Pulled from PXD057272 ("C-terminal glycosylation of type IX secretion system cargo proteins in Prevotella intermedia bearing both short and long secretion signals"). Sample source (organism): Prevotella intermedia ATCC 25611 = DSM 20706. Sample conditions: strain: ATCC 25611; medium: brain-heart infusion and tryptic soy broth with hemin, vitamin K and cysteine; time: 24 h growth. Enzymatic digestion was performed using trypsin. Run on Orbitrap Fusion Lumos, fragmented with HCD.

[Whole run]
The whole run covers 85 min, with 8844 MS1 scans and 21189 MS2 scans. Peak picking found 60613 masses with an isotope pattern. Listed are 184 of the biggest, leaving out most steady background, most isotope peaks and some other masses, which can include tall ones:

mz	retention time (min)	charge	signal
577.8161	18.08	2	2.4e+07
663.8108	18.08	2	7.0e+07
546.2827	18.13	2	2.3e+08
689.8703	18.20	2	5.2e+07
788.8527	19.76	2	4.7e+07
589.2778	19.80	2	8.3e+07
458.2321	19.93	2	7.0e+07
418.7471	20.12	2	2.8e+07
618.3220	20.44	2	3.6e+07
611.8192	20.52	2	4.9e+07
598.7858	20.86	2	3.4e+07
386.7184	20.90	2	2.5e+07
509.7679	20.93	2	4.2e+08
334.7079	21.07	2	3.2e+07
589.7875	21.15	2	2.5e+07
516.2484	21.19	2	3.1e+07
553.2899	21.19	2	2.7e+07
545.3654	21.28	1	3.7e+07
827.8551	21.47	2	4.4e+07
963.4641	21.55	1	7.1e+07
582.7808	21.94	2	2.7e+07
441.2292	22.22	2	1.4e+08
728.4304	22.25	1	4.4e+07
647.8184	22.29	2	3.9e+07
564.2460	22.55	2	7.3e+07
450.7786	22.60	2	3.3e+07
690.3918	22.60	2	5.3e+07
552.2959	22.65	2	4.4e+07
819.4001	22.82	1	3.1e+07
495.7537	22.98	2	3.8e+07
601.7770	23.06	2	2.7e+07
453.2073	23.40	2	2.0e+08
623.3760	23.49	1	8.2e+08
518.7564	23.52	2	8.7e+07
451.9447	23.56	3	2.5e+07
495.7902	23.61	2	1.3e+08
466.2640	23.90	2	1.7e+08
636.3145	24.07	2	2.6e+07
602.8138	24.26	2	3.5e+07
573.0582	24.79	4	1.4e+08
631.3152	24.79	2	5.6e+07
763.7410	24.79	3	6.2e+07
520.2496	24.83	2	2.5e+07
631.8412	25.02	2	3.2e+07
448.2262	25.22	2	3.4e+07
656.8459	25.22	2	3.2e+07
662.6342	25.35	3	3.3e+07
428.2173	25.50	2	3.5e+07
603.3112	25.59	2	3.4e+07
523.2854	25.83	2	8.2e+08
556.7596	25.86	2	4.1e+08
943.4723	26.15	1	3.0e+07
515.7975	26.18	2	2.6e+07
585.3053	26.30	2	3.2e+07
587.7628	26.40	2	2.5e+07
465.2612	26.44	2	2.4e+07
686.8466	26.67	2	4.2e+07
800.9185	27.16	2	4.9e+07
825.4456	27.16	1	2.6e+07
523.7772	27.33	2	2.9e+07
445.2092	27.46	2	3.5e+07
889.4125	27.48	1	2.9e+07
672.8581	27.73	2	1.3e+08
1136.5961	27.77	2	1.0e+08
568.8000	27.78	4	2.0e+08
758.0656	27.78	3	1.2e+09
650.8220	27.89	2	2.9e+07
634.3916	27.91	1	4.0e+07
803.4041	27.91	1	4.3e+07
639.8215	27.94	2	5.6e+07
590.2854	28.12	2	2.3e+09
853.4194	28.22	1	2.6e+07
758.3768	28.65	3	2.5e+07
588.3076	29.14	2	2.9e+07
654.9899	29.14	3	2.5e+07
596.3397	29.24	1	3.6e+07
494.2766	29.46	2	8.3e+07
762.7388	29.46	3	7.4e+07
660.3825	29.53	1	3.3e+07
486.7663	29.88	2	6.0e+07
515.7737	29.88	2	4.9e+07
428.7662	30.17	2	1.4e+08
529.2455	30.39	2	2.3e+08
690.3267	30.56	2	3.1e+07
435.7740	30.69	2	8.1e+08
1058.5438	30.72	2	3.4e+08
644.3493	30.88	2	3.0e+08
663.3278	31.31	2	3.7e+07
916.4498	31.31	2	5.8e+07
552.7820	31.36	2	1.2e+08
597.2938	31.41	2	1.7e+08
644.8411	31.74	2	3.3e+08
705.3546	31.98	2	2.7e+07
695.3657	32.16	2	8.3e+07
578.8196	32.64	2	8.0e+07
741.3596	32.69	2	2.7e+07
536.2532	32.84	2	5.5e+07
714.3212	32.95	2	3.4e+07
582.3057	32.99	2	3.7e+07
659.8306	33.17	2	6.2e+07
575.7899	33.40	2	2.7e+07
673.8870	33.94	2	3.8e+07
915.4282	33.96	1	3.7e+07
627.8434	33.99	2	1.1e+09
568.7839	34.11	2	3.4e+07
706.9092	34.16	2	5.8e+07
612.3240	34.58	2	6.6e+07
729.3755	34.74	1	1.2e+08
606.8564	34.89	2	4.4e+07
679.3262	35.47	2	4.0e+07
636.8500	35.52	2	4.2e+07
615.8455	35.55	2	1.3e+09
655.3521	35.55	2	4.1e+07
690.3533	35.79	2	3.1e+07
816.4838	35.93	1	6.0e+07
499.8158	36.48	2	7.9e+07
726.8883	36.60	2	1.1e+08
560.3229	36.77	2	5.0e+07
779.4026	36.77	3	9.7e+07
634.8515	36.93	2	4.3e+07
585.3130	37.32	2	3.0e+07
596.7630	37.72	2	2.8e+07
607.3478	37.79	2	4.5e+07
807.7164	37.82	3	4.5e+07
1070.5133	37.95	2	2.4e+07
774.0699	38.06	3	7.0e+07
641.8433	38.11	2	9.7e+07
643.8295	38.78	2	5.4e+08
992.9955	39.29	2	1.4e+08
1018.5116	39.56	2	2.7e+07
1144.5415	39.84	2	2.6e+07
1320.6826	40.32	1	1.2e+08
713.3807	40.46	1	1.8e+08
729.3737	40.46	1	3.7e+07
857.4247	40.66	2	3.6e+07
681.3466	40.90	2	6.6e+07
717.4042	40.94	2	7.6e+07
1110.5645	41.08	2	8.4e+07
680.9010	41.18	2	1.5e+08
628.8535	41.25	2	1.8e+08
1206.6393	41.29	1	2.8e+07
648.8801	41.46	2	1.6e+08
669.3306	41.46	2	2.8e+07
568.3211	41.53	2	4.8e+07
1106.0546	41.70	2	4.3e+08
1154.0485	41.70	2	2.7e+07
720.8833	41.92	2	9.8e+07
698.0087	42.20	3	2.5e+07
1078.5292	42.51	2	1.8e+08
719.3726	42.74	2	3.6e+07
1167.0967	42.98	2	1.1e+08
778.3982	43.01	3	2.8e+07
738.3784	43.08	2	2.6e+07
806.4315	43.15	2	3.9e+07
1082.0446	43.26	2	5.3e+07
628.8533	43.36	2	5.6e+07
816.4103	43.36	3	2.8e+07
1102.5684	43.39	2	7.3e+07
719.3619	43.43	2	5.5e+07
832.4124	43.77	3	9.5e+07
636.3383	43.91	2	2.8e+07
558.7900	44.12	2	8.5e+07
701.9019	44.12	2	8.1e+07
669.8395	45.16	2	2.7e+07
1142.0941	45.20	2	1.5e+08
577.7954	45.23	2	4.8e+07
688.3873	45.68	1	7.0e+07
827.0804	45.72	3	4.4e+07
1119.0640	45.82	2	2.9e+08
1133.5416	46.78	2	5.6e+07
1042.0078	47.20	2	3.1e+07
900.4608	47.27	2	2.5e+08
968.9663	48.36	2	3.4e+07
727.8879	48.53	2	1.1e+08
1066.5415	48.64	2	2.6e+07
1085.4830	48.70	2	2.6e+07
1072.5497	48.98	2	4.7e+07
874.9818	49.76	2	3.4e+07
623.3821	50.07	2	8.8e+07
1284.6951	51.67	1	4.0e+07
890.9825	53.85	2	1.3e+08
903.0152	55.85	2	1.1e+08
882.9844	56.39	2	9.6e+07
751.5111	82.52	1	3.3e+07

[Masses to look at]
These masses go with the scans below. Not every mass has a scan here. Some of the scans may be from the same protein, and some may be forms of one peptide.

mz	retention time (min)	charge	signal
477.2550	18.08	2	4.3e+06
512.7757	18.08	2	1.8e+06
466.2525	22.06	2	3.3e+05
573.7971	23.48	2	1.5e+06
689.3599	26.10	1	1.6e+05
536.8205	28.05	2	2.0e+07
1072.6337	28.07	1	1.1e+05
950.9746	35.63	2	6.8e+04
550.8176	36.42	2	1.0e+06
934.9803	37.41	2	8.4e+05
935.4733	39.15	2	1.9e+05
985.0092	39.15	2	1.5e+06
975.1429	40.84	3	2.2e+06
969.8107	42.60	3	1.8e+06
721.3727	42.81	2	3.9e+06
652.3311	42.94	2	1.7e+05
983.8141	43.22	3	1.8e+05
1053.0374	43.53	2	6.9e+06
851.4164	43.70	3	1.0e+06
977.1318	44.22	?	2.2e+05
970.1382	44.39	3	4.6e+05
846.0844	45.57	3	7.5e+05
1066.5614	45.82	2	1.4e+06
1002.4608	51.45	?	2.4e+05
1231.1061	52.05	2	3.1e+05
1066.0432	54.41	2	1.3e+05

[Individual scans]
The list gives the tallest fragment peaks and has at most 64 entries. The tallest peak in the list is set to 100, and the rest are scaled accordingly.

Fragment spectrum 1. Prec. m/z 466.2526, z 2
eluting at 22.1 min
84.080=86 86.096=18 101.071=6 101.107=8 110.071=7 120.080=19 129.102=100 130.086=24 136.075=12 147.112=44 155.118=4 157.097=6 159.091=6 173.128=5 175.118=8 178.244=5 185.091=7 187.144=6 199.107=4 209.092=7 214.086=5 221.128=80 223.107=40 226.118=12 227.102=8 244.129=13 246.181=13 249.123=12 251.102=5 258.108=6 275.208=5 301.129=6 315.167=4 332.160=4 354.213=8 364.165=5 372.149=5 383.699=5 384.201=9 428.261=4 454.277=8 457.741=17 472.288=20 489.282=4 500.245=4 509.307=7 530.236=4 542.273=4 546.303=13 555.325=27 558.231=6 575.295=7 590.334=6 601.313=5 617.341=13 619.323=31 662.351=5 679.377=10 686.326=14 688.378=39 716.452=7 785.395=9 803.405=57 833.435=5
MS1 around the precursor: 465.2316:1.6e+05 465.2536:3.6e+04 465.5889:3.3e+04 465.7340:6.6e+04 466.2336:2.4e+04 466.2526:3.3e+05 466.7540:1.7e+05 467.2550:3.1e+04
Candidate: KDAAGGWVK
Probability: 99%
Alternative assignments: none in contention
Protein: Lipocalin-like domain-containing protein (CLI71_10670, A0A2A6EC39)
Peak labels: immonium K-NH3 = 84.08; a1 = 101.11; y1-H2O = 129.10; y1-NH3 = 130.09; y1 = 147.11; immonium W = 159.09; b4-NH3++ = 185.09; b2-H2O = 226.12; b2-NH3 = 227.10; b2 = 244.13; y2 = 246.18; int(DAA) = 258.11; int(GGW) = 301.13; b3 = 315.17; precursor-NH3++ = 457.74; y4 = 489.28; b6 = 500.25; y5 = 546.30; y6 = 617.34; b7 = 686.33; y7 = 688.38; b8 = 785.40; y8 = 803.41

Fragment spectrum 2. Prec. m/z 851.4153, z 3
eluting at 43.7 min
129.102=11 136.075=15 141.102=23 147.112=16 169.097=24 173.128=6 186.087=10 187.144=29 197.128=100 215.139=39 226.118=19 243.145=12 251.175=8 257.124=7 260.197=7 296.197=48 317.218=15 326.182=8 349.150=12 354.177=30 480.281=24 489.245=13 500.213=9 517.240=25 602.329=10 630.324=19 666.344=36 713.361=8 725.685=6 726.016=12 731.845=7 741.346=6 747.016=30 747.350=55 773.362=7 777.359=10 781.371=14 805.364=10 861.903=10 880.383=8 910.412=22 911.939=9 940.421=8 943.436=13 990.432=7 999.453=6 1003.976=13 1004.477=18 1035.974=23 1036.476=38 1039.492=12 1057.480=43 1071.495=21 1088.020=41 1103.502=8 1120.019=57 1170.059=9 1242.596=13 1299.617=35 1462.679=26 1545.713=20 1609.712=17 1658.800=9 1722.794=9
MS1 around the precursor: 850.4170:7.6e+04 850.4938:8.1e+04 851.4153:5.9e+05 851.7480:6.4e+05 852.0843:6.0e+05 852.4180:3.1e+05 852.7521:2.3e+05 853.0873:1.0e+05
Candidate: ITVPAGQYIM[Oxidation]YGK[Carbamidomethyl]FEDGEYGIK
Probability: 90%
Alternative assignments: none in contention
Protein: Lipocalin-like domain-containing protein (CLI71_10670, A0A2A6EC39)
Peak labels: y1-H2O = 129.10; immonium Y = 136.08; int(PA-CO) = 141.10; y1 = 147.11; int(PA) = 169.10; int(GQ) = 186.09; a2 = 187.14; b2-H2O = 197.13; b2 = 215.14; int(PAG) = 226.12; int(GK[Carbamidomethyl]) = 243.15; int(AGQ) = 257.12; y2 = 260.20; b3-H2O = 296.20; y3 = 317.22; int(GQY) = 349.15; int(PAGQ) = 354.18; y4 = 480.28; int(PAGQY) = 517.24; int(PAGQYI) = 630.32; y6 = 666.34; y12++ = 731.85; y19+++ = 747.02; y19+++ isotope = 747.35; y13-CH4SO++ = 773.36; y7 = 781.37; y13++ = 805.36; y14++ = 861.90; y8 = 910.41; y15++ = 943.44; y17-CH4SO++ = 1003.98; y17-CH4SO++ isotope = 1004.48; y17++ = 1035.97; y17++ isotope = 1036.48; y18-CH4SO++ = 1039.49; y9 = 1057.48; y18++ = 1071.50; y19-CH4SO++ = 1088.02; y19++ = 1120.02; y10 = 1242.60; y11 = 1299.62; y12 = 1462.68; y13-CH4SO = 1545.71; y13 = 1609.71; y14-CH4SO = 1658.80; y14 = 1722.79

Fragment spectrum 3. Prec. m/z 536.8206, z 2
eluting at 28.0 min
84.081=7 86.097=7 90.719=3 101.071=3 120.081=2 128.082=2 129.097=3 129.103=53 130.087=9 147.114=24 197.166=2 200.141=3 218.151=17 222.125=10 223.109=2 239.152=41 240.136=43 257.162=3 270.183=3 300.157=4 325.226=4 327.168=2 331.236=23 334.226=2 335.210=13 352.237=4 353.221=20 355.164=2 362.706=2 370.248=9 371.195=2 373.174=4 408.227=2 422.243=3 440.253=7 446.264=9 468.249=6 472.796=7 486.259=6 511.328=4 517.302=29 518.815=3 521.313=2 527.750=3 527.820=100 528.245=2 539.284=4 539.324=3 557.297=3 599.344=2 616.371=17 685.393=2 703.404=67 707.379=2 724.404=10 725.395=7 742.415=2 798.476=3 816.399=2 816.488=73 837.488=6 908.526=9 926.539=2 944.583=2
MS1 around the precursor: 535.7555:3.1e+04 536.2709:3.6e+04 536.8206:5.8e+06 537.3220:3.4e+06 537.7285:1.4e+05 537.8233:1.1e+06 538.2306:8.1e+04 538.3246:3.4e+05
Candidate: QKLSVADLAK
Probability: 99%
Alternative assignments: none in contention
Protein: Lipocalin-like domain-containing protein (CLI71_10670, A0A2A6EC39)
Peak labels: immonium K-NH3 = 84.08; immonium L/I = 86.10; a1 = 101.07; y1-H2O = 129.10; y1-NH3 = 130.09; y1 = 147.11; y2-H2O = 200.14; y2 = 218.15; b2-H2O = 239.15; b2-NH3 = 240.14; b2 = 257.16; int(ADL) = 300.16; y3 = 331.24; b3-H2O = 352.24; b3-NH3 = 353.22; b7-H2O++ = 362.71; b3 = 370.25; int(ADLA) = 371.20; int(SVAD) = 373.17; b4-NH3 = 440.25; y4 = 446.26; y9++ = 472.80; y5 = 517.30; precursor-H2O++ = 527.82; b5-NH3 = 539.32; y6-NH3 = 599.34; y6 = 616.37; y7-H2O = 685.39; y7 = 703.40; b7-H2O = 724.40; b7-NH3 = 725.40; b7 = 742.42; y8-H2O = 798.48; y8 = 816.49; b8-H2O = 837.49; b9-H2O = 908.53; b9 = 926.54; y9 = 944.58

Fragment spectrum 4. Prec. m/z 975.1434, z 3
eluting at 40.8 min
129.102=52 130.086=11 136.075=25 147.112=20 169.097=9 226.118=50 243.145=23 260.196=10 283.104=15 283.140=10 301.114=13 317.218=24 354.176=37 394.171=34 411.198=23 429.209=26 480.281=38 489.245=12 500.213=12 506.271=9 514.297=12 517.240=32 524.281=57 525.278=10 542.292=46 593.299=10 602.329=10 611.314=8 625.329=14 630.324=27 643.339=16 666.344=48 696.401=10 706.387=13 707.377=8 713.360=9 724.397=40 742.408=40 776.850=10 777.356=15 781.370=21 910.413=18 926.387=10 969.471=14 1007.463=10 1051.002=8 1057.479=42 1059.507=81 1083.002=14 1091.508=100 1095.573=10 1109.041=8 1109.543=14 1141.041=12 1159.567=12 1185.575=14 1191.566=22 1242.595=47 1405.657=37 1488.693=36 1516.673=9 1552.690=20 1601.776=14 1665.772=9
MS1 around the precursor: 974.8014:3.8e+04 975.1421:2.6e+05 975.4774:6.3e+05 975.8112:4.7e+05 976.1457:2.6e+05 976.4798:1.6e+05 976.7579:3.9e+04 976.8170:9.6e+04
Against scan 2, this peptide measures about 371.18 Da heavier. Shared peaks include scan 2's y1, y2, y3, y4, y6, y7, y8 and y9.
Candidate: EGNKITVPAGQYIM[Oxidation]YGKFEDGEYGIK
Probability: 99%
Alternative assignments: none in contention
Protein: Lipocalin-like domain-containing protein (CLI71_10670, A0A2A6EC39)
Peak labels: y1-H2O = 129.10; y1-NH3 = 130.09; immonium Y = 136.08; y1 = 147.11; int(PA) = 169.10; int(PAG) = 226.12; int(NK) = 243.15; y2 = 260.20; b3-H2O = 283.10; b3 = 301.11; y3 = 317.22; int(PAGQ) = 354.18; b4-H2O = 411.20; b4 = 429.21; y4 = 480.28; a5 = 514.30; int(PAGQY) = 517.24; b5-H2O = 524.28; b5 = 542.29; b6-H2O = 625.33; int(PAGQYI) = 630.32; b6 = 643.34; y6 = 666.34; b7-H2O = 724.40; b7 = 742.41; y13++ = 776.85; y13++ isotope = 777.36; y7 = 781.37; y8 = 910.41; precursor-NH3+++ = 969.47; y17++ = 1007.46; y9 = 1057.48; y19-CH4SO++ = 1059.51; y19-NH3++ = 1083.00; y19++ = 1091.51; b11 = 1095.57; y20-CH4SO++ = 1109.04; y20-CH4SO++ isotope = 1109.54; y20++ = 1141.04; y21-CH4SO++ = 1159.57; y10 = 1185.58; y21++ = 1191.57; y11 = 1242.60; y12 = 1405.66; y13-CH4SO = 1488.69; y13 = 1552.69; y14-CH4SO = 1601.78; y14 = 1665.77

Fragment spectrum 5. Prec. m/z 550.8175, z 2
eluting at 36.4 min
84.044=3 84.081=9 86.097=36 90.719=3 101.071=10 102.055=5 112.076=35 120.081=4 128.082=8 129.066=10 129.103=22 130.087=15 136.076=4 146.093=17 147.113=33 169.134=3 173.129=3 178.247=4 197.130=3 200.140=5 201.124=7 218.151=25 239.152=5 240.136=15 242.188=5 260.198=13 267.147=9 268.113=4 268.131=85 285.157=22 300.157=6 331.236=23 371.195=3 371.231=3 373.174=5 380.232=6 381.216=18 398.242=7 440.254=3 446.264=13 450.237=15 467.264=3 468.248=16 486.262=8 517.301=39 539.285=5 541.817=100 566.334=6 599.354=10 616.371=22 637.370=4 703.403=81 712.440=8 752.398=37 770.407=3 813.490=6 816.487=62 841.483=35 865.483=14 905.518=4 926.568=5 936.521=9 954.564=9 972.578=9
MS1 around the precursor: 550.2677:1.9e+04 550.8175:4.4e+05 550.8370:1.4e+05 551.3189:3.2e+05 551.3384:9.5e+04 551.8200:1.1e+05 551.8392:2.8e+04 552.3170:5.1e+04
Against scan 3, the neutral mass is about 27.99 Da heavier. Shared peaks include scan 3's y1, y2, y3, y4, y5, y6, y7 and y8. Moved by the same mass: scan 3's b2 to 285.16, b3 to 398.24, b7 to 770.41, y9 to 972.58.
Candidate: QK[Formyl]LSVADLAK
Probability: 90%
Alternative assignments: none in contention
Protein: Lipocalin-like domain-containing protein (CLI71_10670, A0A2A6EC39)
Peak labels: immonium Q-NH3 = 84.04; immonium K-NH3 = 84.08; immonium L/I = 86.10; a1 = 101.07; y1-H2O = 129.10; y1-NH3 = 130.09; y1 = 147.11; y2-H2O = 200.14; y2-NH3 = 201.12; y2 = 218.15; b2-H2O = 267.15; b2-NH3 = 268.13; b2 = 285.16; int(ADL) = 300.16; y3 = 331.24; int(ADLA) = 371.20; int(LSVA) = 371.23; int(SVAD) = 373.17; b3-H2O = 380.23; b3-NH3 = 381.22; b3 = 398.24; y4 = 446.26; b4-H2O = 467.26; b4-NH3 = 468.25; y5 = 517.30; precursor-H2O++ = 541.82; b5-H2O = 566.33; y6 = 616.37; b6-H2O = 637.37; y7 = 703.40; b7-H2O = 752.40; b7 = 770.41; y8 = 816.49; b8-H2O = 865.48; b9-H2O = 936.52; y9-H2O = 954.56; y9 = 972.58

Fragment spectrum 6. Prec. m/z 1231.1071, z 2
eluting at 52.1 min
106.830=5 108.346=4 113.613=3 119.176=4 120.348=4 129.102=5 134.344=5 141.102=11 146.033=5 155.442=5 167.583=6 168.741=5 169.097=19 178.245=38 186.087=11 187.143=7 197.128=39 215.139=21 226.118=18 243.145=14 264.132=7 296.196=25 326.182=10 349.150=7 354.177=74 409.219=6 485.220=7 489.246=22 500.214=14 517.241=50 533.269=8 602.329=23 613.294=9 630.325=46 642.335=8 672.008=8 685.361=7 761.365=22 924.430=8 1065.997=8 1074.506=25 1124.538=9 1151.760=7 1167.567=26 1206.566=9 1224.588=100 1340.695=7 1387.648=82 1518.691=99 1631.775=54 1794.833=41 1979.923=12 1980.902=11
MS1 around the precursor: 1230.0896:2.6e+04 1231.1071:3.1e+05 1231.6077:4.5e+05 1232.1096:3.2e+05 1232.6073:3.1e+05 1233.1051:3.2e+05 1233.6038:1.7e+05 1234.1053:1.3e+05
Candidate: unknown

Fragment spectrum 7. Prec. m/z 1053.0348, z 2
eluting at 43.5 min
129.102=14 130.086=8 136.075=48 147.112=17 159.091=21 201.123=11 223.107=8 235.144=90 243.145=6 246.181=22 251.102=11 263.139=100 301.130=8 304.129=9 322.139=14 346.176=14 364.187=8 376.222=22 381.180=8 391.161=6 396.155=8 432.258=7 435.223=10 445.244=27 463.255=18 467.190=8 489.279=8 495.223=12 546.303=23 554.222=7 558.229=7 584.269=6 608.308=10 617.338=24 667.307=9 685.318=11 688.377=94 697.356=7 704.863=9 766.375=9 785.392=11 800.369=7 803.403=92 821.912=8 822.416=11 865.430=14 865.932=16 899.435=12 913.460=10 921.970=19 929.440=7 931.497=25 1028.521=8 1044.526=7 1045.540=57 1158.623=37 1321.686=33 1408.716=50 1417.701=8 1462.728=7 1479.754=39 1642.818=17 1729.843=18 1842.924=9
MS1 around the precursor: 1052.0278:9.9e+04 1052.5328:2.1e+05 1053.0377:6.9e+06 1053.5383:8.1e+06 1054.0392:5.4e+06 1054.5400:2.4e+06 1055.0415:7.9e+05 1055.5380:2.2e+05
Compared with scan 1, the neutral mass is about 1173.56 Da heavier. Shared peaks include scan 1's y1, y2, y4, y5, y6, y7 and y8. Moved by the same mass: that scan's b2 to 1417.70 (b12 here).
Candidate: YVLSYASYINKDAAGGWVK
Probability: 99%
Alternative assignments: none in contention
Protein: Lipocalin-like domain-containing protein (CLI71_10670, A0A2A6EC39)
Peak labels: y1-H2O = 129.10; y1-NH3 = 130.09; immonium Y = 136.08; y1 = 147.11; immonium W = 159.09; int(LS) = 201.12; int(SY-CO) = 223.11; a2 = 235.14; int(NK) = 243.15; y2 = 246.18; int(SY) = 251.10; b2 = 263.14; int(GGW) = 301.13; int(SYA-H2O) = 304.13; int(SYA) = 322.14; int(LSY-H2O) = 346.18; int(LSY) = 364.19; b3 = 376.22; y3 = 432.26; int(LSYA) = 435.22; b4-H2O = 445.24; b4 = 463.26; y4 = 489.28; y5 = 546.30; b5-H2O = 608.31; y6 = 617.34; y7 = 688.38; b6 = 697.36; y13++ = 704.86; b7-H2O = 766.38; y8-H2O = 785.39; y8 = 803.40; y15++ = 821.91; y15++ isotope = 822.42; y16++ = 865.43; y16++ isotope = 865.93; y17-NH3++ = 913.46; y17++ = 921.97; b8-H2O = 929.44; y9 = 931.50; y10-NH3 = 1028.52; precursor-NH3++ = 1044.53; y10 = 1045.54; y11 = 1158.62; y12 = 1321.69; y13 = 1408.72; b12 = 1417.70; y14-NH3 = 1462.73; y14 = 1479.75; y15 = 1642.82; y16 = 1729.84; y17 = 1842.92

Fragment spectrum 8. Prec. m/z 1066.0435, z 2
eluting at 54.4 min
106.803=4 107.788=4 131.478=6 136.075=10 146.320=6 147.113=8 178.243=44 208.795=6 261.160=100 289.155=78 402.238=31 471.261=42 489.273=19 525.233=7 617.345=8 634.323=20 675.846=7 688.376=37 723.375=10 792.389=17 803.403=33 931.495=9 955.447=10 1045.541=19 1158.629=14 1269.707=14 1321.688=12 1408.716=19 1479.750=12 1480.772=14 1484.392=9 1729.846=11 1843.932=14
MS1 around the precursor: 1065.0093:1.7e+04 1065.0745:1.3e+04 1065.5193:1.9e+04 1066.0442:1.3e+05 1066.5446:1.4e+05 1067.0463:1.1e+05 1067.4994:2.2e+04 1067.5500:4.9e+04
Relative to scan 7, this peptide measures about 26.02 Da heavier. Recurring here: that scan's y8, y9, y10, y11, y12, y13, y14 and y16. Moved by the same mass: that scan's b2 to 289.16, b3 to 402.24, b4 to 489.27, b6 to 723.38.
Candidate: [Delta:H(2)C(2)]-YVLSYASYINKDAAGGWVK
Probability: 90%
Alternative assignments: none in contention
Protein: Lipocalin-like domain-containing protein (CLI71_10670, A0A2A6EC39)
Peak labels: immonium Y = 136.08; y1 = 147.11; a2 = 261.16; b2 = 289.16; b3 = 402.24; b4-H2O = 471.26; b4 = 489.27; y6 = 617.35; b5-H2O = 634.32; y7 = 688.38; b6 = 723.38; b7-H2O = 792.39; y8 = 803.40; y9 = 931.50; b8-H2O = 955.45; y10 = 1045.54; y11 = 1158.63; y12 = 1321.69; y13 = 1408.72; y14 = 1479.75; y16 = 1729.85

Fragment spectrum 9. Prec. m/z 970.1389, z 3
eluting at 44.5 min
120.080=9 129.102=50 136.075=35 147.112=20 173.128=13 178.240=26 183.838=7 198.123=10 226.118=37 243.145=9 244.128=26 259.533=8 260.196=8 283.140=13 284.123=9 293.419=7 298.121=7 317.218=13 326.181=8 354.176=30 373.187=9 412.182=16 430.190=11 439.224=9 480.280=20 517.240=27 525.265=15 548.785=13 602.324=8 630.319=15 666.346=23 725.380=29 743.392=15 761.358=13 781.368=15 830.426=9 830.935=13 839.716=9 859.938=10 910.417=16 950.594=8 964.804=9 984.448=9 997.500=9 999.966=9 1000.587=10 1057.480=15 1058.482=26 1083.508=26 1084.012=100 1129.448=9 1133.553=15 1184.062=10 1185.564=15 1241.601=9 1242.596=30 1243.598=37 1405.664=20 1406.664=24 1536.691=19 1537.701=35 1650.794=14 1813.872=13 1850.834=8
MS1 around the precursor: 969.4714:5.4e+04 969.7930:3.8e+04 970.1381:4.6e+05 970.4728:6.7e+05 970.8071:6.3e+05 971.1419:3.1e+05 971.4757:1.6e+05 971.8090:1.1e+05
Relative to scan 4, the neutral mass is about 15.01 Da lighter. Recurring here: scan 4's y4, y6, y7, y8, y9, y10, y11 and y12.
Candidate: EGN[Deamidated]KITVPAGQYIMYGKFEDGEYGIK
Probability: 98%
Alternative assignments: none in contention
Protein: Lipocalin-like domain-containing protein (CLI71_10670, A0A2A6EC39)
Peak labels: immonium F = 120.08; y1-H2O = 129.10; immonium Y = 136.08; y1 = 147.11; int(PAG) = 226.12; y2 = 260.20; y3 = 317.22; int(PAGQ) = 354.18; b4-H2O = 412.18; b4 = 430.19; y4 = 480.28; int(PAGQY) = 517.24; b5-H2O = 525.27; b11++ = 548.79; b12++ = 630.32; y6 = 666.35; b7-H2O = 725.38; b7 = 743.39; y7 = 781.37; y8 = 910.42; y9 = 1057.48; y19++ = 1083.51; y10 = 1185.56; b12-H2O = 1241.60; y11 = 1242.60; y11 isotope = 1243.60; y12 = 1405.66; y12 isotope = 1406.66; y13 = 1536.69

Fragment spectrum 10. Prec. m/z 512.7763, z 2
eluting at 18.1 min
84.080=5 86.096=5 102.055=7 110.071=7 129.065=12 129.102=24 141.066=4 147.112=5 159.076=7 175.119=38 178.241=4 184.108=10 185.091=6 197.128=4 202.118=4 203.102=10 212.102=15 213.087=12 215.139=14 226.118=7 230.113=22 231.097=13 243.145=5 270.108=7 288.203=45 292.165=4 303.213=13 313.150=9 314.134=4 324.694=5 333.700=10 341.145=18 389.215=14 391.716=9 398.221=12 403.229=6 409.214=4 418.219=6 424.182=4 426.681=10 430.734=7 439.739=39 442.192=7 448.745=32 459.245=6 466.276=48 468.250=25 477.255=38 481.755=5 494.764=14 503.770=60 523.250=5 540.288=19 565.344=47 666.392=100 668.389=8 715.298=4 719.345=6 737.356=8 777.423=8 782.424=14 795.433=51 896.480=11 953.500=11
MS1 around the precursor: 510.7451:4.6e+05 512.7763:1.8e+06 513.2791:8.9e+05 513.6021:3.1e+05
Candidate: AGTETVYKR
Probability: 99%
Alternative assignments: none in contention
Protein: Lipocalin-like domain-containing protein (CLI71_10670, A0A2A6EC39)
Peak labels: immonium K-NH3 = 84.08; immonium E = 102.06; b2 = 129.07; int(GT-H2O) = 141.07; int(GT) = 159.08; y1 = 175.12; a3 = 202.12; int(TE-CO) = 203.10; b3-H2O = 212.10; int(TE-H2O) = 213.09; b3 = 230.11; int(TE) = 231.10; int(YK) = 292.17; y2 = 303.21; y5-H2O++ = 324.69; y5++ = 333.70; b4-H2O = 341.15; y6-H2O++ = 389.22; y6++ = 398.22; y7-H2O++ = 439.74; b5-H2O = 442.19; y7++ = 448.75; y3 = 466.28; y8-H2O++ = 468.25; y8++ = 477.26; precursor-H2O++ = 503.77; y4 = 565.34; y5 = 666.39; y6-H2O = 777.42; y6 = 795.43; y7 = 896.48; y8 = 953.50

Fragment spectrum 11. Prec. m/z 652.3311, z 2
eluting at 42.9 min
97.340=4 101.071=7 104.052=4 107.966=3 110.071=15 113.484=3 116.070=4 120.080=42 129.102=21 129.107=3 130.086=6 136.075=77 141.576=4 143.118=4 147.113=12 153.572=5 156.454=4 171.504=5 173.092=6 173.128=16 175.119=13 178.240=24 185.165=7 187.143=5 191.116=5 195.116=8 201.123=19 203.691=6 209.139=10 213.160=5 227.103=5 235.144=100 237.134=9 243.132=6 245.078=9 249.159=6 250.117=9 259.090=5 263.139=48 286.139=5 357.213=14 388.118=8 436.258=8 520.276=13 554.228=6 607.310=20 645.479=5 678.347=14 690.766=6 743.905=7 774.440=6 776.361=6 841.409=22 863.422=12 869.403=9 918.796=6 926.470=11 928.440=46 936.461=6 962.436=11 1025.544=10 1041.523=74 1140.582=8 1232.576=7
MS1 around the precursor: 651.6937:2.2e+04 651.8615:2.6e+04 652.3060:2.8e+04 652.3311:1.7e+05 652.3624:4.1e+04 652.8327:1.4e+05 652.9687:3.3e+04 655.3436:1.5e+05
Compared with scan 7, the neutral mass is about 801.41 Da lighter. The peaks in common include that scan's b2 and y1. Shifted by that mass: that scan's y11 to 357.21 (y3 here), y12 to 520.28 (y4 here), y13 to 607.31 (y5 here), y14 to 678.35 (y6 here), y15 to 841.41 (y7 here).
Candidate: YVLSYASYIN[Ammonia-loss]K
Probability: 75%
Alternative assignments: none in contention
Protein: Lipocalin-like domain-containing protein (CLI71_10670, A0A2A6EC39), if the peptide is right
Peak labels: y1-H2O = 129.10; y1-NH3 = 130.09; immonium Y = 136.08; y1 = 147.11; int(LS-CO) = 173.13; int(VL-CO) = 185.17; int(LS) = 201.12; int(VL) = 213.16; y2-NH3 = 227.10; a2 = 235.14; b2 = 263.14; y3 = 357.21; y4 = 520.28; y5 = 607.31; y6 = 678.35; y7 = 841.41; y8 = 928.44; y9 = 1041.52

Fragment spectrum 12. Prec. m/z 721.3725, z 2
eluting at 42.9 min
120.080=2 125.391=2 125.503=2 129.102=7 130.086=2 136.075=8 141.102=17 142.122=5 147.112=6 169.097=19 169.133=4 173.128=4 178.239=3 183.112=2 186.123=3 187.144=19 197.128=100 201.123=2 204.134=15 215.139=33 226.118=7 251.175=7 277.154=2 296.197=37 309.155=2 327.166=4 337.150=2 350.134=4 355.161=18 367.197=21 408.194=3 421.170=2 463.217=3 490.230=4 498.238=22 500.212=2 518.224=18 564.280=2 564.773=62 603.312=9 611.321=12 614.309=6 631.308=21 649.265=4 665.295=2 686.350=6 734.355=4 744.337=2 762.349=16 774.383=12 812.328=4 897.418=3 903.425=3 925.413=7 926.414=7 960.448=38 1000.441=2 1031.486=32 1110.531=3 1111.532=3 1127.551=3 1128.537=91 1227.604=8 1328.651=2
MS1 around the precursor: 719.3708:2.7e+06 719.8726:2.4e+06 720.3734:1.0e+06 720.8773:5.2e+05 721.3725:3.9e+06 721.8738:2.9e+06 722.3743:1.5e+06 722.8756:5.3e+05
Relative to scan 2, this peptide measures about 1110.49 Da lighter. The peaks in common include that scan's b2 and y1. Shifted by that mass, divided by the ion's charge: that scan's y19++ to 564.77 (y10++ here).
Candidate: ITVPAGQ[Deamidated]YIMYGK
Probability: 99%
Alternative assignments: none in contention
Protein: Lipocalin-like domain-containing protein (CLI71_10670, A0A2A6EC39)
Peak labels: y1-H2O = 129.10; y1-NH3 = 130.09; immonium Y = 136.08; int(PA-CO) = 141.10; y1 = 147.11; int(PA) = 169.10; int(TV-CO) = 173.13; int(TV-H2O) = 183.11; y2-H2O = 186.12; a2 = 187.14; b2-H2O = 197.13; int(TV) = 201.12; y2 = 204.13; b2 = 215.14; int(PAG) = 226.12; int(YI) = 277.15; b3-H2O = 296.20; int(GQ[Deamidated]Y) = 350.13; int(PAGQ[Deamidated]) = 355.16; y3 = 367.20; int(YIM) = 408.19; int(AGQ[Deamidated]Y) = 421.17; int(GQ[Deamidated]YI) = 463.22; y4 = 498.24; int(PAGQ[Deamidated]Y) = 518.22; y10++ = 564.77; y5 = 611.32; y11++ = 614.31; int(PAGQ[Deamidated]YI) = 631.31; y6 = 774.38; y7 = 903.43; y8 = 960.45; y9 = 1031.49; y10 = 1128.54; y11 = 1227.60; y12 = 1328.65

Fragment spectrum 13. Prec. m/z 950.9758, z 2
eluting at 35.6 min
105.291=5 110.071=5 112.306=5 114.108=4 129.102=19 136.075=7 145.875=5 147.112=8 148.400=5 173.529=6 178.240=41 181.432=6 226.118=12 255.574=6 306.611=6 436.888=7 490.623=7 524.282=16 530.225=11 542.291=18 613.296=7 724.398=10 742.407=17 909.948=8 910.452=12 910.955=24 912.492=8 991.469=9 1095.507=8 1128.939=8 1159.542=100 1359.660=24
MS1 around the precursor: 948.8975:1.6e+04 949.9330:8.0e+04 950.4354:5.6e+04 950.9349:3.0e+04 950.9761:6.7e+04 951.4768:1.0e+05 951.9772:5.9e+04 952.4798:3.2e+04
Candidate: EGNKITVPAGQYIM[Dioxidation]YGK
Probability: 40%
Alternative assignments: none in contention
Protein: Lipocalin-like domain-containing protein (CLI71_10670, A0A2A6EC39), if the peptide is right
Peak labels: y1-H2O = 129.10; immonium Y = 136.08; y1 = 147.11; int(PAG) = 226.12; b5-H2O = 524.28; y4 = 530.23; b5 = 542.29; b7-H2O = 724.40; b7 = 742.41; y10 = 1159.54; y12 = 1359.66

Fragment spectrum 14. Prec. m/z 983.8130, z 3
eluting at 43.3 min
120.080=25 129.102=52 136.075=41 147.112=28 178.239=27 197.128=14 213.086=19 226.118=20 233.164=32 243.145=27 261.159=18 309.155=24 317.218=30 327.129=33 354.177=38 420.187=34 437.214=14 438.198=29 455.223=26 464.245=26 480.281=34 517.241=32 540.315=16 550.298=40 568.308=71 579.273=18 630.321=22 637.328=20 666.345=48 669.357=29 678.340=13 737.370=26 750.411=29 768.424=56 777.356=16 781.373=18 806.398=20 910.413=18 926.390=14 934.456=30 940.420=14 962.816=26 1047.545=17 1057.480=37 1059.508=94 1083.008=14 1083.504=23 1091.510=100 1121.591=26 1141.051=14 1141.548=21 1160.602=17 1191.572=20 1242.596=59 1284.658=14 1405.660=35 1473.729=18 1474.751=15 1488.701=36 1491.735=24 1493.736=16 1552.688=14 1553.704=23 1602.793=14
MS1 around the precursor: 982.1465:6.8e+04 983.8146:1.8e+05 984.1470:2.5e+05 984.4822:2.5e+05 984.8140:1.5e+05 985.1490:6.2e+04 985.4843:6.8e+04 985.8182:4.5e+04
Against scan 4, this peptide measures about 26.01 Da heavier. Recurring here: that scan's y8, y9, y11, y12, y13, y19++, y20++ and y21++. Shifted by that mass: that scan's b3 to 327.13, b4 to 455.22, b5 to 568.31, b6 to 669.36, b7 to 768.42.
Candidate: [Delta:H(2)C(2)]-EGNKITVPAGQYIM[Oxidation]YGKFEDGEYGIK
Probability: 90%
Alternative assignments: none in contention
Protein: Lipocalin-like domain-containing protein (CLI71_10670, A0A2A6EC39)
Peak labels: immonium F = 120.08; y1-H2O = 129.10; immonium Y = 136.08; y1 = 147.11; int(VP) = 197.13; b2 = 213.09; int(PAG) = 226.12; int(NK) = 243.15; y3 = 317.22; b3 = 327.13; int(PAGQ) = 354.18; int(AGQY) = 420.19; b4-H2O = 437.21; b4-NH3 = 438.20; b4 = 455.22; y4 = 480.28; int(PAGQY) = 517.24; a5 = 540.32; b5-H2O = 550.30; b5 = 568.31; int(PAGQYI) = 630.32; y6 = 666.35; b6 = 669.36; b7-H2O = 750.41; b7 = 768.42; y7 = 781.37; y8 = 910.41; y9 = 1057.48; y19-CH4SO++ = 1059.51; y19++ = 1091.51; b11 = 1121.59; y20++ = 1141.05; y20++ isotope = 1141.55; y21++ = 1191.57; y11 = 1242.60; b12 = 1284.66; y12 = 1405.66; y13-CH4SO = 1488.70; y13 = 1552.69; y13 isotope = 1553.70

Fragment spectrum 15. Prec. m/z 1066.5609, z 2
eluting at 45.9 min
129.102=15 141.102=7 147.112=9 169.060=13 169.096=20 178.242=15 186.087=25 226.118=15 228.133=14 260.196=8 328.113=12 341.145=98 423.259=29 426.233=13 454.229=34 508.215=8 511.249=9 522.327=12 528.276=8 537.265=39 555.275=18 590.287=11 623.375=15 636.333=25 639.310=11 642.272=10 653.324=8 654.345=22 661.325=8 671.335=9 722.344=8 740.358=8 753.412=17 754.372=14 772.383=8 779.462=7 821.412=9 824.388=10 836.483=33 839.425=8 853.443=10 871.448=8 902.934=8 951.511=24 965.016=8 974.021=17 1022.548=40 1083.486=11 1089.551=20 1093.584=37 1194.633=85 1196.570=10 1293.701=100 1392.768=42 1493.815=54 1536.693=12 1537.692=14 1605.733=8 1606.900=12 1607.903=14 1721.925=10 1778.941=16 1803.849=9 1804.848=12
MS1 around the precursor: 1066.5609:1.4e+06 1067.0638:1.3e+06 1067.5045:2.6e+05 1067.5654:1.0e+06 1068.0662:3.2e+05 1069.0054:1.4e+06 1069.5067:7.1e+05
Candidate: GQPAGDLTVVTAADGK[Formyl]TVYLK
Probability: 90%
Alternative assignments: none in contention
Protein: Lipocalin-like domain-containing protein (CLI71_10670, A0A2A6EC39)
Peak labels: y1-H2O = 129.10; int(PA-CO) = 141.10; y1 = 147.11; b2-NH3 = 169.06; int(PA) = 169.10; b2 = 186.09; int(QP) = 226.12; y2 = 260.20; int(PAGD) = 341.15; y3 = 423.26; int(PAGDL) = 454.23; b6-H2O = 508.22; y4 = 522.33; int(PAGDLT) = 555.28; y5 = 623.38; b7 = 639.31; b8-H2O = 722.34; b8 = 740.36; y6 = 779.46; b9-H2O = 821.41; y7 = 836.48; b9 = 839.43; y8 = 951.51; y19-H2O++ = 965.02; y19++ = 974.02; y9 = 1022.55; y10 = 1093.58; y11 = 1194.63; y12 = 1293.70; y13 = 1392.77; y14 = 1493.82; y15 = 1606.90; y15 isotope = 1607.90; y16 = 1721.93; y17 = 1778.94

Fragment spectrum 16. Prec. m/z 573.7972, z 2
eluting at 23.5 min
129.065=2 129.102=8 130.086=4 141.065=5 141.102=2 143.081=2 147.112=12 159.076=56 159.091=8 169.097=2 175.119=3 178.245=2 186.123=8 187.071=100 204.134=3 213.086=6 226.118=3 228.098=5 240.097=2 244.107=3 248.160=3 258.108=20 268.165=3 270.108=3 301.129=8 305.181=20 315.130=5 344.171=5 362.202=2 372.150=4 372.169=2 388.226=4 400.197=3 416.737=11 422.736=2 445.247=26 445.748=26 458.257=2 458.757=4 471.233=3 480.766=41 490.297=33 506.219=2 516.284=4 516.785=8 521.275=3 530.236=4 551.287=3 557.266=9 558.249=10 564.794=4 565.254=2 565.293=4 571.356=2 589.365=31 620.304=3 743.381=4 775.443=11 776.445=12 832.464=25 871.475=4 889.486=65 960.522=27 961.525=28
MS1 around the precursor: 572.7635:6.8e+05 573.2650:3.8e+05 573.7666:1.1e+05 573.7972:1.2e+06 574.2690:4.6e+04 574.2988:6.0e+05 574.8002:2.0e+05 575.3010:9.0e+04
Candidate: DAAGGWVK[Carbamidomethyl]GTK
Probability: 75%
Alternative assignments: none in contention
Protein: Lipocalin-like domain-containing protein (CLI71_10670, A0A2A6EC39), if the peptide is right
Peak labels: int(AG) = 129.07; y1-H2O = 129.10; y1-NH3 = 130.09; int(AA) = 143.08; y1 = 147.11; a2 = 159.08; immonium W = 159.09; b2 = 187.07; b3-H2O = 240.10; int(GW) = 244.11; y2 = 248.16; b3 = 258.11; int(GGW) = 301.13; y3 = 305.18; b4 = 315.13; b5 = 372.15; int(AGGW) = 372.17; y6++ = 388.23; int(GGWV) = 400.20; y7++ = 416.74; y8++ = 445.25; y8++ isotope = 445.75; y9++ = 480.77; y4 = 490.30; y10++ = 516.28; precursor-H2O++ = 564.79; precursor-H2O++ isotope = 565.29; y5-H2O = 571.36; y5 = 589.37; y6 = 775.44; y6 isotope = 776.45; y7 = 832.46; y8-H2O = 871.48; y8 = 889.49; y9 = 960.52; y9 isotope = 961.53

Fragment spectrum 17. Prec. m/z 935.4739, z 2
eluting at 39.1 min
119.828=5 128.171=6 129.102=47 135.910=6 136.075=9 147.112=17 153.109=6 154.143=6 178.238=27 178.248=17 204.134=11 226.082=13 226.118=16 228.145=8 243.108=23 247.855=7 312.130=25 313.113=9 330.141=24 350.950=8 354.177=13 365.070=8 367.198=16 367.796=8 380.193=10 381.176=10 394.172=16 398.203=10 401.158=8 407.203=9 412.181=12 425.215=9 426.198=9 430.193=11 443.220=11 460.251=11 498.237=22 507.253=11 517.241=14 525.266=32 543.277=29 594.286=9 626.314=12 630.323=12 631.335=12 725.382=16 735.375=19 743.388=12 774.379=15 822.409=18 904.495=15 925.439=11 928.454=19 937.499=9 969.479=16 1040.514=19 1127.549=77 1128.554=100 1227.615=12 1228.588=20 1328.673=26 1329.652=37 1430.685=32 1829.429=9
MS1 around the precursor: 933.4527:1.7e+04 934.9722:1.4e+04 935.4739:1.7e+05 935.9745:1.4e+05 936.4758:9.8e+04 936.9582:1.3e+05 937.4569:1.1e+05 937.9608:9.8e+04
Against scan 12, the neutral mass is about 428.20 Da heavier. Recurring here: scan 12's y1, y2, y3, y4 and y6.
Candidate: EGN[Deamidated]KITVPAGQYIMYGK
Probability: 95%
Alternative assignments: none in contention
Protein: Lipocalin-like domain-containing protein (CLI71_10670, A0A2A6EC39)
Peak labels: y1-H2O = 129.10; immonium Y = 136.08; y1 = 147.11; y2 = 204.13; int(PAG) = 226.12; int(PAGQ) = 354.18; y3 = 367.20; b4-H2O = 412.18; b4 = 430.19; y4 = 498.24; int(PAGQY) = 517.24; b5-H2O = 525.27; b5 = 543.28; y5-NH3 = 594.29; b6-H2O = 626.31; b12++ = 630.32; b7-H2O = 725.38; b7 = 743.39; y6 = 774.38; y10 = 1127.55; y10 isotope = 1128.55

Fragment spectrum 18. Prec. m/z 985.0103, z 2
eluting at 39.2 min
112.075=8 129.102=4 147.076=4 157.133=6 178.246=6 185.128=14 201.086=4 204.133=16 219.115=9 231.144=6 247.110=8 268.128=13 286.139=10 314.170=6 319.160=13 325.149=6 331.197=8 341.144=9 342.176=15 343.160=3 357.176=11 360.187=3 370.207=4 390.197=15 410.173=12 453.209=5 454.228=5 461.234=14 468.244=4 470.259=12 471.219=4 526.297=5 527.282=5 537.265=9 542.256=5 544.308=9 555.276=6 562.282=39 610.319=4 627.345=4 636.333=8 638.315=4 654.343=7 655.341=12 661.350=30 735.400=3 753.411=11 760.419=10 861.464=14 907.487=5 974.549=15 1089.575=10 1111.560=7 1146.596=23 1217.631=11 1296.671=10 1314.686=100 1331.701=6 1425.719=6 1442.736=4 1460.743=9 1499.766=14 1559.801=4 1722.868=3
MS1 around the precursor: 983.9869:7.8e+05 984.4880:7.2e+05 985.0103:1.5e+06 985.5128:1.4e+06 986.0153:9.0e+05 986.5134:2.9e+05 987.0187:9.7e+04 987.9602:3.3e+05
Candidate: LAEK[Formyl]GQPAGDLTVVTAADGK
Probability: 90%
Alternative assignments: none in contention
Protein: Lipocalin-like domain-containing protein (CLI71_10670, A0A2A6EC39)
Peak labels: y1-H2O = 129.10; a2 = 157.13; b2 = 185.13; int(AE) = 201.09; y2 = 204.13; int(EK[Formyl]-H2O) = 268.13; int(EK[Formyl]) = 286.14; b3 = 314.17; y3 = 319.16; int(EK[Formyl]G-H2O) = 325.15; int(PAGD) = 341.14; int(K[Formyl]GQ) = 342.18; int(EK[Formyl]G) = 343.16; int(AEK[Formyl]) = 357.18; y4 = 390.20; int(PAGDL) = 454.23; y5 = 461.23; b4 = 470.26; int(EK[Formyl]GQ) = 471.22; b5 = 527.28; int(PAGDLT) = 555.28; y6 = 562.28; a6 = 627.35; b6-NH3 = 638.32; b6 = 655.34; y7 = 661.35; y8 = 760.42; y9 = 861.46; y10 = 974.55; y11 = 1089.58; y12 = 1146.60; y13 = 1217.63; y14-H2O = 1296.67; y14 = 1314.69; y15-NH3 = 1425.72; y15 = 1442.74; y16 = 1499.77

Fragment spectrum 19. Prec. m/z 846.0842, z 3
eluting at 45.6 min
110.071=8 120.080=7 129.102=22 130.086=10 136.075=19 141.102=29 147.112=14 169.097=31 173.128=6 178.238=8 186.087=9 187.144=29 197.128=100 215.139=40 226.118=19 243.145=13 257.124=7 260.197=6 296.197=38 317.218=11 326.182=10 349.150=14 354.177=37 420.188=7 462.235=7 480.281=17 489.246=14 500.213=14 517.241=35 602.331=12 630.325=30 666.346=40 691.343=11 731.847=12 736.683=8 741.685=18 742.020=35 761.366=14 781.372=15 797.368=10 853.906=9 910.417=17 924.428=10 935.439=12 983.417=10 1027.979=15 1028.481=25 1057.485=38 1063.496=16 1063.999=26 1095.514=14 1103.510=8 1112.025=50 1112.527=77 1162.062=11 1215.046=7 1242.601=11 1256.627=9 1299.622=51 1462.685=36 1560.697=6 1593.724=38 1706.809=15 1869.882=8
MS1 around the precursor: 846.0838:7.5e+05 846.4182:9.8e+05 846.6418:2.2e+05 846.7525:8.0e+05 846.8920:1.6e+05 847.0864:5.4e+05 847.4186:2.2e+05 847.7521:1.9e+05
Compared with scan 2, this peptide measures about 15.99 Da lighter. Recurring here: that scan's y6, y7, y8, y9, y10, y11, y12 and y12++. Moved by the same mass, divided by the ion's charge: scan 2's y13 to 1593.72, y13++ to 797.37, y14 to 1706.81, y14++ to 853.91, y15++ to 935.44.
Candidate: ITVPAGQYIMYGK[Carbamidomethyl]FEDGEYGIK
Probability: 90%
Alternative assignments: none in contention
Protein: Lipocalin-like domain-containing protein (CLI71_10670, A0A2A6EC39)
Peak labels: immonium F = 120.08; y1-H2O = 129.10; y1-NH3 = 130.09; immonium Y = 136.08; int(PA-CO) = 141.10; y1 = 147.11; int(PA) = 169.10; int(GQ) = 186.09; a2 = 187.14; b2-H2O = 197.13; b2 = 215.14; int(PAG) = 226.12; int(GK[Carbamidomethyl]) = 243.15; int(AGQ) = 257.12; y2 = 260.20; b3-H2O = 296.20; y3 = 317.22; int(GQY) = 349.15; int(PAGQ) = 354.18; int(AGQY) = 420.19; int(K[Carbamidomethyl]FE) = 462.24; y4 = 480.28; int(PAGQY) = 517.24; int(PAGQYI) = 630.33; y6 = 666.35; y12++ = 731.85; y19+++ = 741.69; y19+++ isotope = 742.02; y7 = 781.37; y13++ = 797.37; y14++ = 853.91; y8 = 910.42; y15++ = 935.44; y17++ = 1027.98; y17++ isotope = 1028.48; y9 = 1057.49; y18++ = 1063.50; y18++ isotope = 1064.00; y19-NH3++ = 1103.51; y19++ = 1112.03; y19++ isotope = 1112.53; y10 = 1242.60; y11 = 1299.62; y12 = 1462.69; y13 = 1593.72; y14 = 1706.81; y15 = 1869.88

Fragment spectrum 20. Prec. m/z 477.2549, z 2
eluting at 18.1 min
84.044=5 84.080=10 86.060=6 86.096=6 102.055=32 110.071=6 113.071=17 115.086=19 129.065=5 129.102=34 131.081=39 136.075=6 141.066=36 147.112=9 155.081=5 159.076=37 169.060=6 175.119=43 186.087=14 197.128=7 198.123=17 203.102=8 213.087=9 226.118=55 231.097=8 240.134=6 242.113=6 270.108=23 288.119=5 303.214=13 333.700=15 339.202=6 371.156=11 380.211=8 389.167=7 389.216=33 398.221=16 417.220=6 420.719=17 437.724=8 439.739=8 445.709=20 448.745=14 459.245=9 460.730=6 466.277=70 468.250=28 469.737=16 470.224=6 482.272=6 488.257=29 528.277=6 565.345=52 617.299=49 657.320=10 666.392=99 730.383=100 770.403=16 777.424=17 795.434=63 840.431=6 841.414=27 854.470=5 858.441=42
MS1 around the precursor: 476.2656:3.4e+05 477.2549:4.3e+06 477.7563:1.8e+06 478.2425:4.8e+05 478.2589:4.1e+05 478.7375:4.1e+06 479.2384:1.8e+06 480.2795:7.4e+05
Compared with scan 10, this peptide measures about 71.04 Da lighter. The two peak together, so the shorter may have broken off the longer in the ion source. Recurring here: scan 10's y2, y3, y4, y5, y5++, y6, y6++ and y7++. Shifted by that mass: scan 10's b3 to 159.08 (b2 here).
Candidate: GTETVYKR
Probability: 99%
Alternative assignments: none in contention
Protein: Lipocalin-like domain-containing protein (CLI71_10670, A0A2A6EC39)
Peak labels: immonium E-H2O = 84.04; immonium K-NH3 = 84.08; immonium E = 102.06; a2 = 131.08; immonium Y = 136.08; b2-H2O = 141.07; b2 = 159.08; y1 = 175.12; int(TE-CO) = 203.10; int(TE-H2O) = 213.09; int(TE) = 231.10; b3-H2O = 270.11; b3 = 288.12; y2 = 303.21; y5++ = 333.70; b4-H2O = 371.16; b4 = 389.17; y6-H2O++ = 389.22; y6++ = 398.22; y7-H2O++ = 439.74; y7++ = 448.75; y3 = 466.28; precursor-H2O++ = 468.25; b5-H2O = 470.22; y4 = 565.35; y5 = 666.39; y6-H2O = 777.42; y6 = 795.43

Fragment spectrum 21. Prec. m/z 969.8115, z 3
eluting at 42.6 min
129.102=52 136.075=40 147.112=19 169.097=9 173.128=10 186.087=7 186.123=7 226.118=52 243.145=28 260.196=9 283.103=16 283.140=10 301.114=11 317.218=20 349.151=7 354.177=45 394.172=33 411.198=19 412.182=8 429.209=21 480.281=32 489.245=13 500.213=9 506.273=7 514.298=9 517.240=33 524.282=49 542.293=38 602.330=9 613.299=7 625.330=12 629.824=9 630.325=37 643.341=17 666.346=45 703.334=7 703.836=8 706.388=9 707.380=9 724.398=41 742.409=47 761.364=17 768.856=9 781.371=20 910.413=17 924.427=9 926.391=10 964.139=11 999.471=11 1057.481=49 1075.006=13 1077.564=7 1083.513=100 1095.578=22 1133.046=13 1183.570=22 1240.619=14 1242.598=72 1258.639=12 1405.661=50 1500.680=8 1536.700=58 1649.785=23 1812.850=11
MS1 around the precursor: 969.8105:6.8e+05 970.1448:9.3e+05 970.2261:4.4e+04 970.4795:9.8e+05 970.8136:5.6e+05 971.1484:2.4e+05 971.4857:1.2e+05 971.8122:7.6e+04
Against scan 9, the neutral mass is about 0.98 Da lighter. Recurring here: scan 9's y6, y7, y8, y9, y11, y12, y13 and y19++. Moved by the same mass, divided by the ion's charge: that scan's b4 to 429.21, b7 to 742.41, b12++ to 629.82.
Candidate: EGNKITVPAGQYIMYGKFEDGEYGIK
Probability: 99%
Alternative assignments: none in contention
Protein: Lipocalin-like domain-containing protein (CLI71_10670, A0A2A6EC39)
Peak labels: y1-H2O = 129.10; immonium Y = 136.08; y1 = 147.11; int(PA) = 169.10; int(GQ) = 186.09; int(GK) = 186.12; int(PAG) = 226.12; int(NK) = 243.15; y2 = 260.20; b3-H2O = 283.10; b3 = 301.11; y3 = 317.22; int(GQY) = 349.15; int(PAGQ) = 354.18; b4-H2O = 411.20; b4-NH3 = 412.18; b4 = 429.21; y4 = 480.28; a5 = 514.30; int(PAGQY) = 517.24; b5-H2O = 524.28; b5 = 542.29; b6-H2O = 625.33; b12++ = 629.82; int(PAGQYI) = 630.33; b6 = 643.34; y6 = 666.35; y12++ = 703.33; y12++ isotope = 703.84; b7-H2O = 724.40; b7 = 742.41; y13++ = 768.86; y7 = 781.37; y8 = 910.41; precursor-NH3+++ = 964.14; y17++ = 999.47; y9 = 1057.48; y19-NH3++ = 1075.01; b11-H2O = 1077.56; y19++ = 1083.51; b11 = 1095.58; y20++ = 1133.05; y21++ = 1183.57; b12-H2O = 1240.62; y11 = 1242.60; b12 = 1258.64; y12 = 1405.66; y13 = 1536.70; y14 = 1649.79; y15 = 1812.85

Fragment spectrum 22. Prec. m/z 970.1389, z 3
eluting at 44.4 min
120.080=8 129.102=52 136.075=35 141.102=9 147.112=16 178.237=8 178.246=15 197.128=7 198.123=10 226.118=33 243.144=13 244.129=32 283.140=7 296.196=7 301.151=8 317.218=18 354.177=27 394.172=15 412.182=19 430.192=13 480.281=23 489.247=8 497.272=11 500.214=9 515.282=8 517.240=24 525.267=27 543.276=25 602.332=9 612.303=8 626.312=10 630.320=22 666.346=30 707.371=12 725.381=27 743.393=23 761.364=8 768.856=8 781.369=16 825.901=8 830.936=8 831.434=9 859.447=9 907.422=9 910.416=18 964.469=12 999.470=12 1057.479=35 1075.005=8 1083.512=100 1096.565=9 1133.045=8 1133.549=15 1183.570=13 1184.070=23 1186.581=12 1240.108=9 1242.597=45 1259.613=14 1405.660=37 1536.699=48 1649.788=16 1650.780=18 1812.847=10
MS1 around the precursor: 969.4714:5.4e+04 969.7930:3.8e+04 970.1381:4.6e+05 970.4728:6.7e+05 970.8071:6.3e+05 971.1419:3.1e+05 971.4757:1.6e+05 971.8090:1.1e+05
Same precursor as scan 9 and at about the same time. Shared peaks include that scan's y6, y7, y8, y9, y11, y12, y13 and y19++.
Candidate: EGN[Deamidated]KITVPAGQYIMYGKFEDGEYGIK
Probability: 95%
Alternative assignments: none in contention
Protein: Lipocalin-like domain-containing protein (CLI71_10670, A0A2A6EC39)
Peak labels: immonium F = 120.08; y1-H2O = 129.10; immonium Y = 136.08; y1 = 147.11; int(VP) = 197.13; int(PAG) = 226.12; int(N[Deamidated]K) = 244.13; int(GN[Deamidated]K) = 301.15; y3 = 317.22; int(PAGQ) = 354.18; b4-H2O = 412.18; b4 = 430.19; y4 = 480.28; a5 = 515.28; int(PAGQY) = 517.24; b5-H2O = 525.27; b5 = 543.28; b6-H2O = 626.31; b12++ = 630.32; y6 = 666.35; b7-H2O = 725.38; b7 = 743.39; y13++ = 768.86; y7 = 781.37; y8 = 910.42; precursor-NH3+++ = 964.47; y17++ = 999.47; y9 = 1057.48; y19-NH3++ = 1075.01; y19++ = 1083.51; b11 = 1096.57; y20++ = 1133.05; y20++ isotope = 1133.55; y21++ = 1183.57; y21++ isotope = 1184.07; y22++ = 1240.11; y11 = 1242.60; b12 = 1259.61; y12 = 1405.66; y13 = 1536.70; y14 = 1649.79; y14 isotope = 1650.78; y15 = 1812.85

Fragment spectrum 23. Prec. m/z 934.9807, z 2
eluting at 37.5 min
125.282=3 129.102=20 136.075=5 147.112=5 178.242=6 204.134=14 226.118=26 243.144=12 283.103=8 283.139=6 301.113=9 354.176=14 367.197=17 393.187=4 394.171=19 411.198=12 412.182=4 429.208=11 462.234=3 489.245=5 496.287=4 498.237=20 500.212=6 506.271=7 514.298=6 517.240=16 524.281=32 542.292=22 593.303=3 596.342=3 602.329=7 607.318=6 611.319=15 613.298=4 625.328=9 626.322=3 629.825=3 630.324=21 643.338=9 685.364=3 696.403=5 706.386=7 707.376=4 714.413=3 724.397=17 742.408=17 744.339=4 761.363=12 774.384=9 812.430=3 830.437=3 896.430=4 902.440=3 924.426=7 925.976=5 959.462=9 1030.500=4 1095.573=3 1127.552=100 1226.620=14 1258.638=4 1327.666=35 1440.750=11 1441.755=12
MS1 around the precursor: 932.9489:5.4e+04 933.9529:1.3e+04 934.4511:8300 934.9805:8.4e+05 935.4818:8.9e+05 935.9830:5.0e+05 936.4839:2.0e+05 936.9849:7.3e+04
Compared with scan 17, the neutral mass is about 0.99 Da lighter. The peaks in common include scan 17's y1, y2, y3, y4, y6 and y10. Shifted by that mass, divided by the ion's charge: that scan's b4 to 429.21, b5 to 542.29, b7 to 742.41, b12++ to 629.83.
Candidate: EGNKITVPAGQYIMYGK
Probability: 99%
Alternative assignments: none in contention
Protein: Lipocalin-like domain-containing protein (CLI71_10670, A0A2A6EC39)
Peak labels: y1-H2O = 129.10; immonium Y = 136.08; y1 = 147.11; y2 = 204.13; int(PAG) = 226.12; int(NK) = 243.14; b3-H2O = 283.10; b3 = 301.11; int(PAGQ) = 354.18; y3 = 367.20; b4-H2O = 411.20; b4-NH3 = 412.18; b4 = 429.21; int(GQYI) = 462.23; y4 = 498.24; a5 = 514.30; int(PAGQY) = 517.24; b5-H2O = 524.28; b5 = 542.29; y5 = 611.32; b6-H2O = 625.33; b12++ = 629.83; int(PAGQYI) = 630.32; b6 = 643.34; a7 = 714.41; b7-H2O = 724.40; b7 = 742.41; y6 = 774.38; y7 = 902.44; precursor-H2O++ = 925.98; y8 = 959.46; y9 = 1030.50; b11 = 1095.57; y10 = 1127.55; y11 = 1226.62; b12 = 1258.64; y12 = 1327.67; y13 = 1440.75; y13 isotope = 1441.76

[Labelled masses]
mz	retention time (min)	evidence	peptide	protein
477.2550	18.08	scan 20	GTETVYKR	Lipocalin-like domain-containing protein (A0A2A6EC39)
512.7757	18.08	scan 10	AGTETVYKR	Lipocalin-like domain-containing protein (A0A2A6EC39)
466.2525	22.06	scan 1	KDAAGGWVK	Lipocalin-like domain-containing protein (A0A2A6EC39)
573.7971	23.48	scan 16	DAAGGWVK[Carbamidomethyl]GTK (uncertain)	Lipocalin-like domain-containing protein (A0A2A6EC39), if the peptide is right
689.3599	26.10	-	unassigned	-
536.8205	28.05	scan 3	QKLSVADLAK	Lipocalin-like domain-containing protein (A0A2A6EC39)
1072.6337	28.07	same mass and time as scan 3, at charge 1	QKLSVADLAK	Lipocalin-like domain-containing protein (A0A2A6EC39)
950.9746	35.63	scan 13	EGNKITVPAGQYIM[Dioxidation]YGK (only a guess)	Lipocalin-like domain-containing protein (A0A2A6EC39), if the peptide is right
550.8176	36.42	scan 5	QK[Formyl]LSVADLAK	Lipocalin-like domain-containing protein (A0A2A6EC39)
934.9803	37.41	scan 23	EGNKITVPAGQYIMYGK	Lipocalin-like domain-containing protein (A0A2A6EC39)
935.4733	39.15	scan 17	EGN[Deamidated]KITVPAGQYIMYGK	Lipocalin-like domain-containing protein (A0A2A6EC39)
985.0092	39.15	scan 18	LAEK[Formyl]GQPAGDLTVVTAADGK	Lipocalin-like domain-containing protein (A0A2A6EC39)
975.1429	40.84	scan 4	EGNKITVPAGQYIM[Oxidation]YGKFEDGEYGIK	Lipocalin-like domain-containing protein (A0A2A6EC39)
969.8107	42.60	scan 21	EGNKITVPAGQYIMYGKFEDGEYGIK	Lipocalin-like domain-containing protein (A0A2A6EC39)
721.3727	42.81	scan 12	ITVPAGQ[Deamidated]YIMYGK	Lipocalin-like domain-containing protein (A0A2A6EC39)
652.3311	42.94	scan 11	YVLSYASYIN[Ammonia-loss]K (uncertain)	Lipocalin-like domain-containing protein (A0A2A6EC39), if the peptide is right
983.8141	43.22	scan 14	[Delta:H(2)C(2)]-EGNKITVPAGQYIM[Oxidation]YGKFEDGEYGIK	Lipocalin-like domain-containing protein (A0A2A6EC39)
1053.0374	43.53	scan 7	YVLSYASYINKDAAGGWVK	Lipocalin-like domain-containing protein (A0A2A6EC39)
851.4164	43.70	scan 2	ITVPAGQYIM[Oxidation]YGK[Carbamidomethyl]FEDGEYGIK	Lipocalin-like domain-containing protein (A0A2A6EC39)
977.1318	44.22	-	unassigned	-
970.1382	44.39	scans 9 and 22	EGN[Deamidated]KITVPAGQYIMYGKFEDGEYGIK	Lipocalin-like domain-containing protein (A0A2A6EC39)
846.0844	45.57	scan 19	ITVPAGQYIMYGK[Carbamidomethyl]FEDGEYGIK	Lipocalin-like domain-containing protein (A0A2A6EC39)
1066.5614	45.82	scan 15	GQPAGDLTVVTAADGK[Formyl]TVYLK	Lipocalin-like domain-containing protein (A0A2A6EC39)
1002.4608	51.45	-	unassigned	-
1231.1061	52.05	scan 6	unassigned	-
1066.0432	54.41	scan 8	[Delta:H(2)C(2)]-YVLSYASYINKDAAGGWVK	Lipocalin-like domain-containing protein (A0A2A6EC39)

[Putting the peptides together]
- Scans 1, 2, 3, 4, 5, 7, 8, 9, 10, 12, 14, 15, 17, 18, 19, 20, 21, 22 and 23: 11 peptides of Lipocalin-like domain-containing protein (CLI71_10670, A0A2A6EC39). These scans cover residues 31-39, 55-108 and 112-137 of its 262 residues. Scans 11, 13 and 16 may belong here too.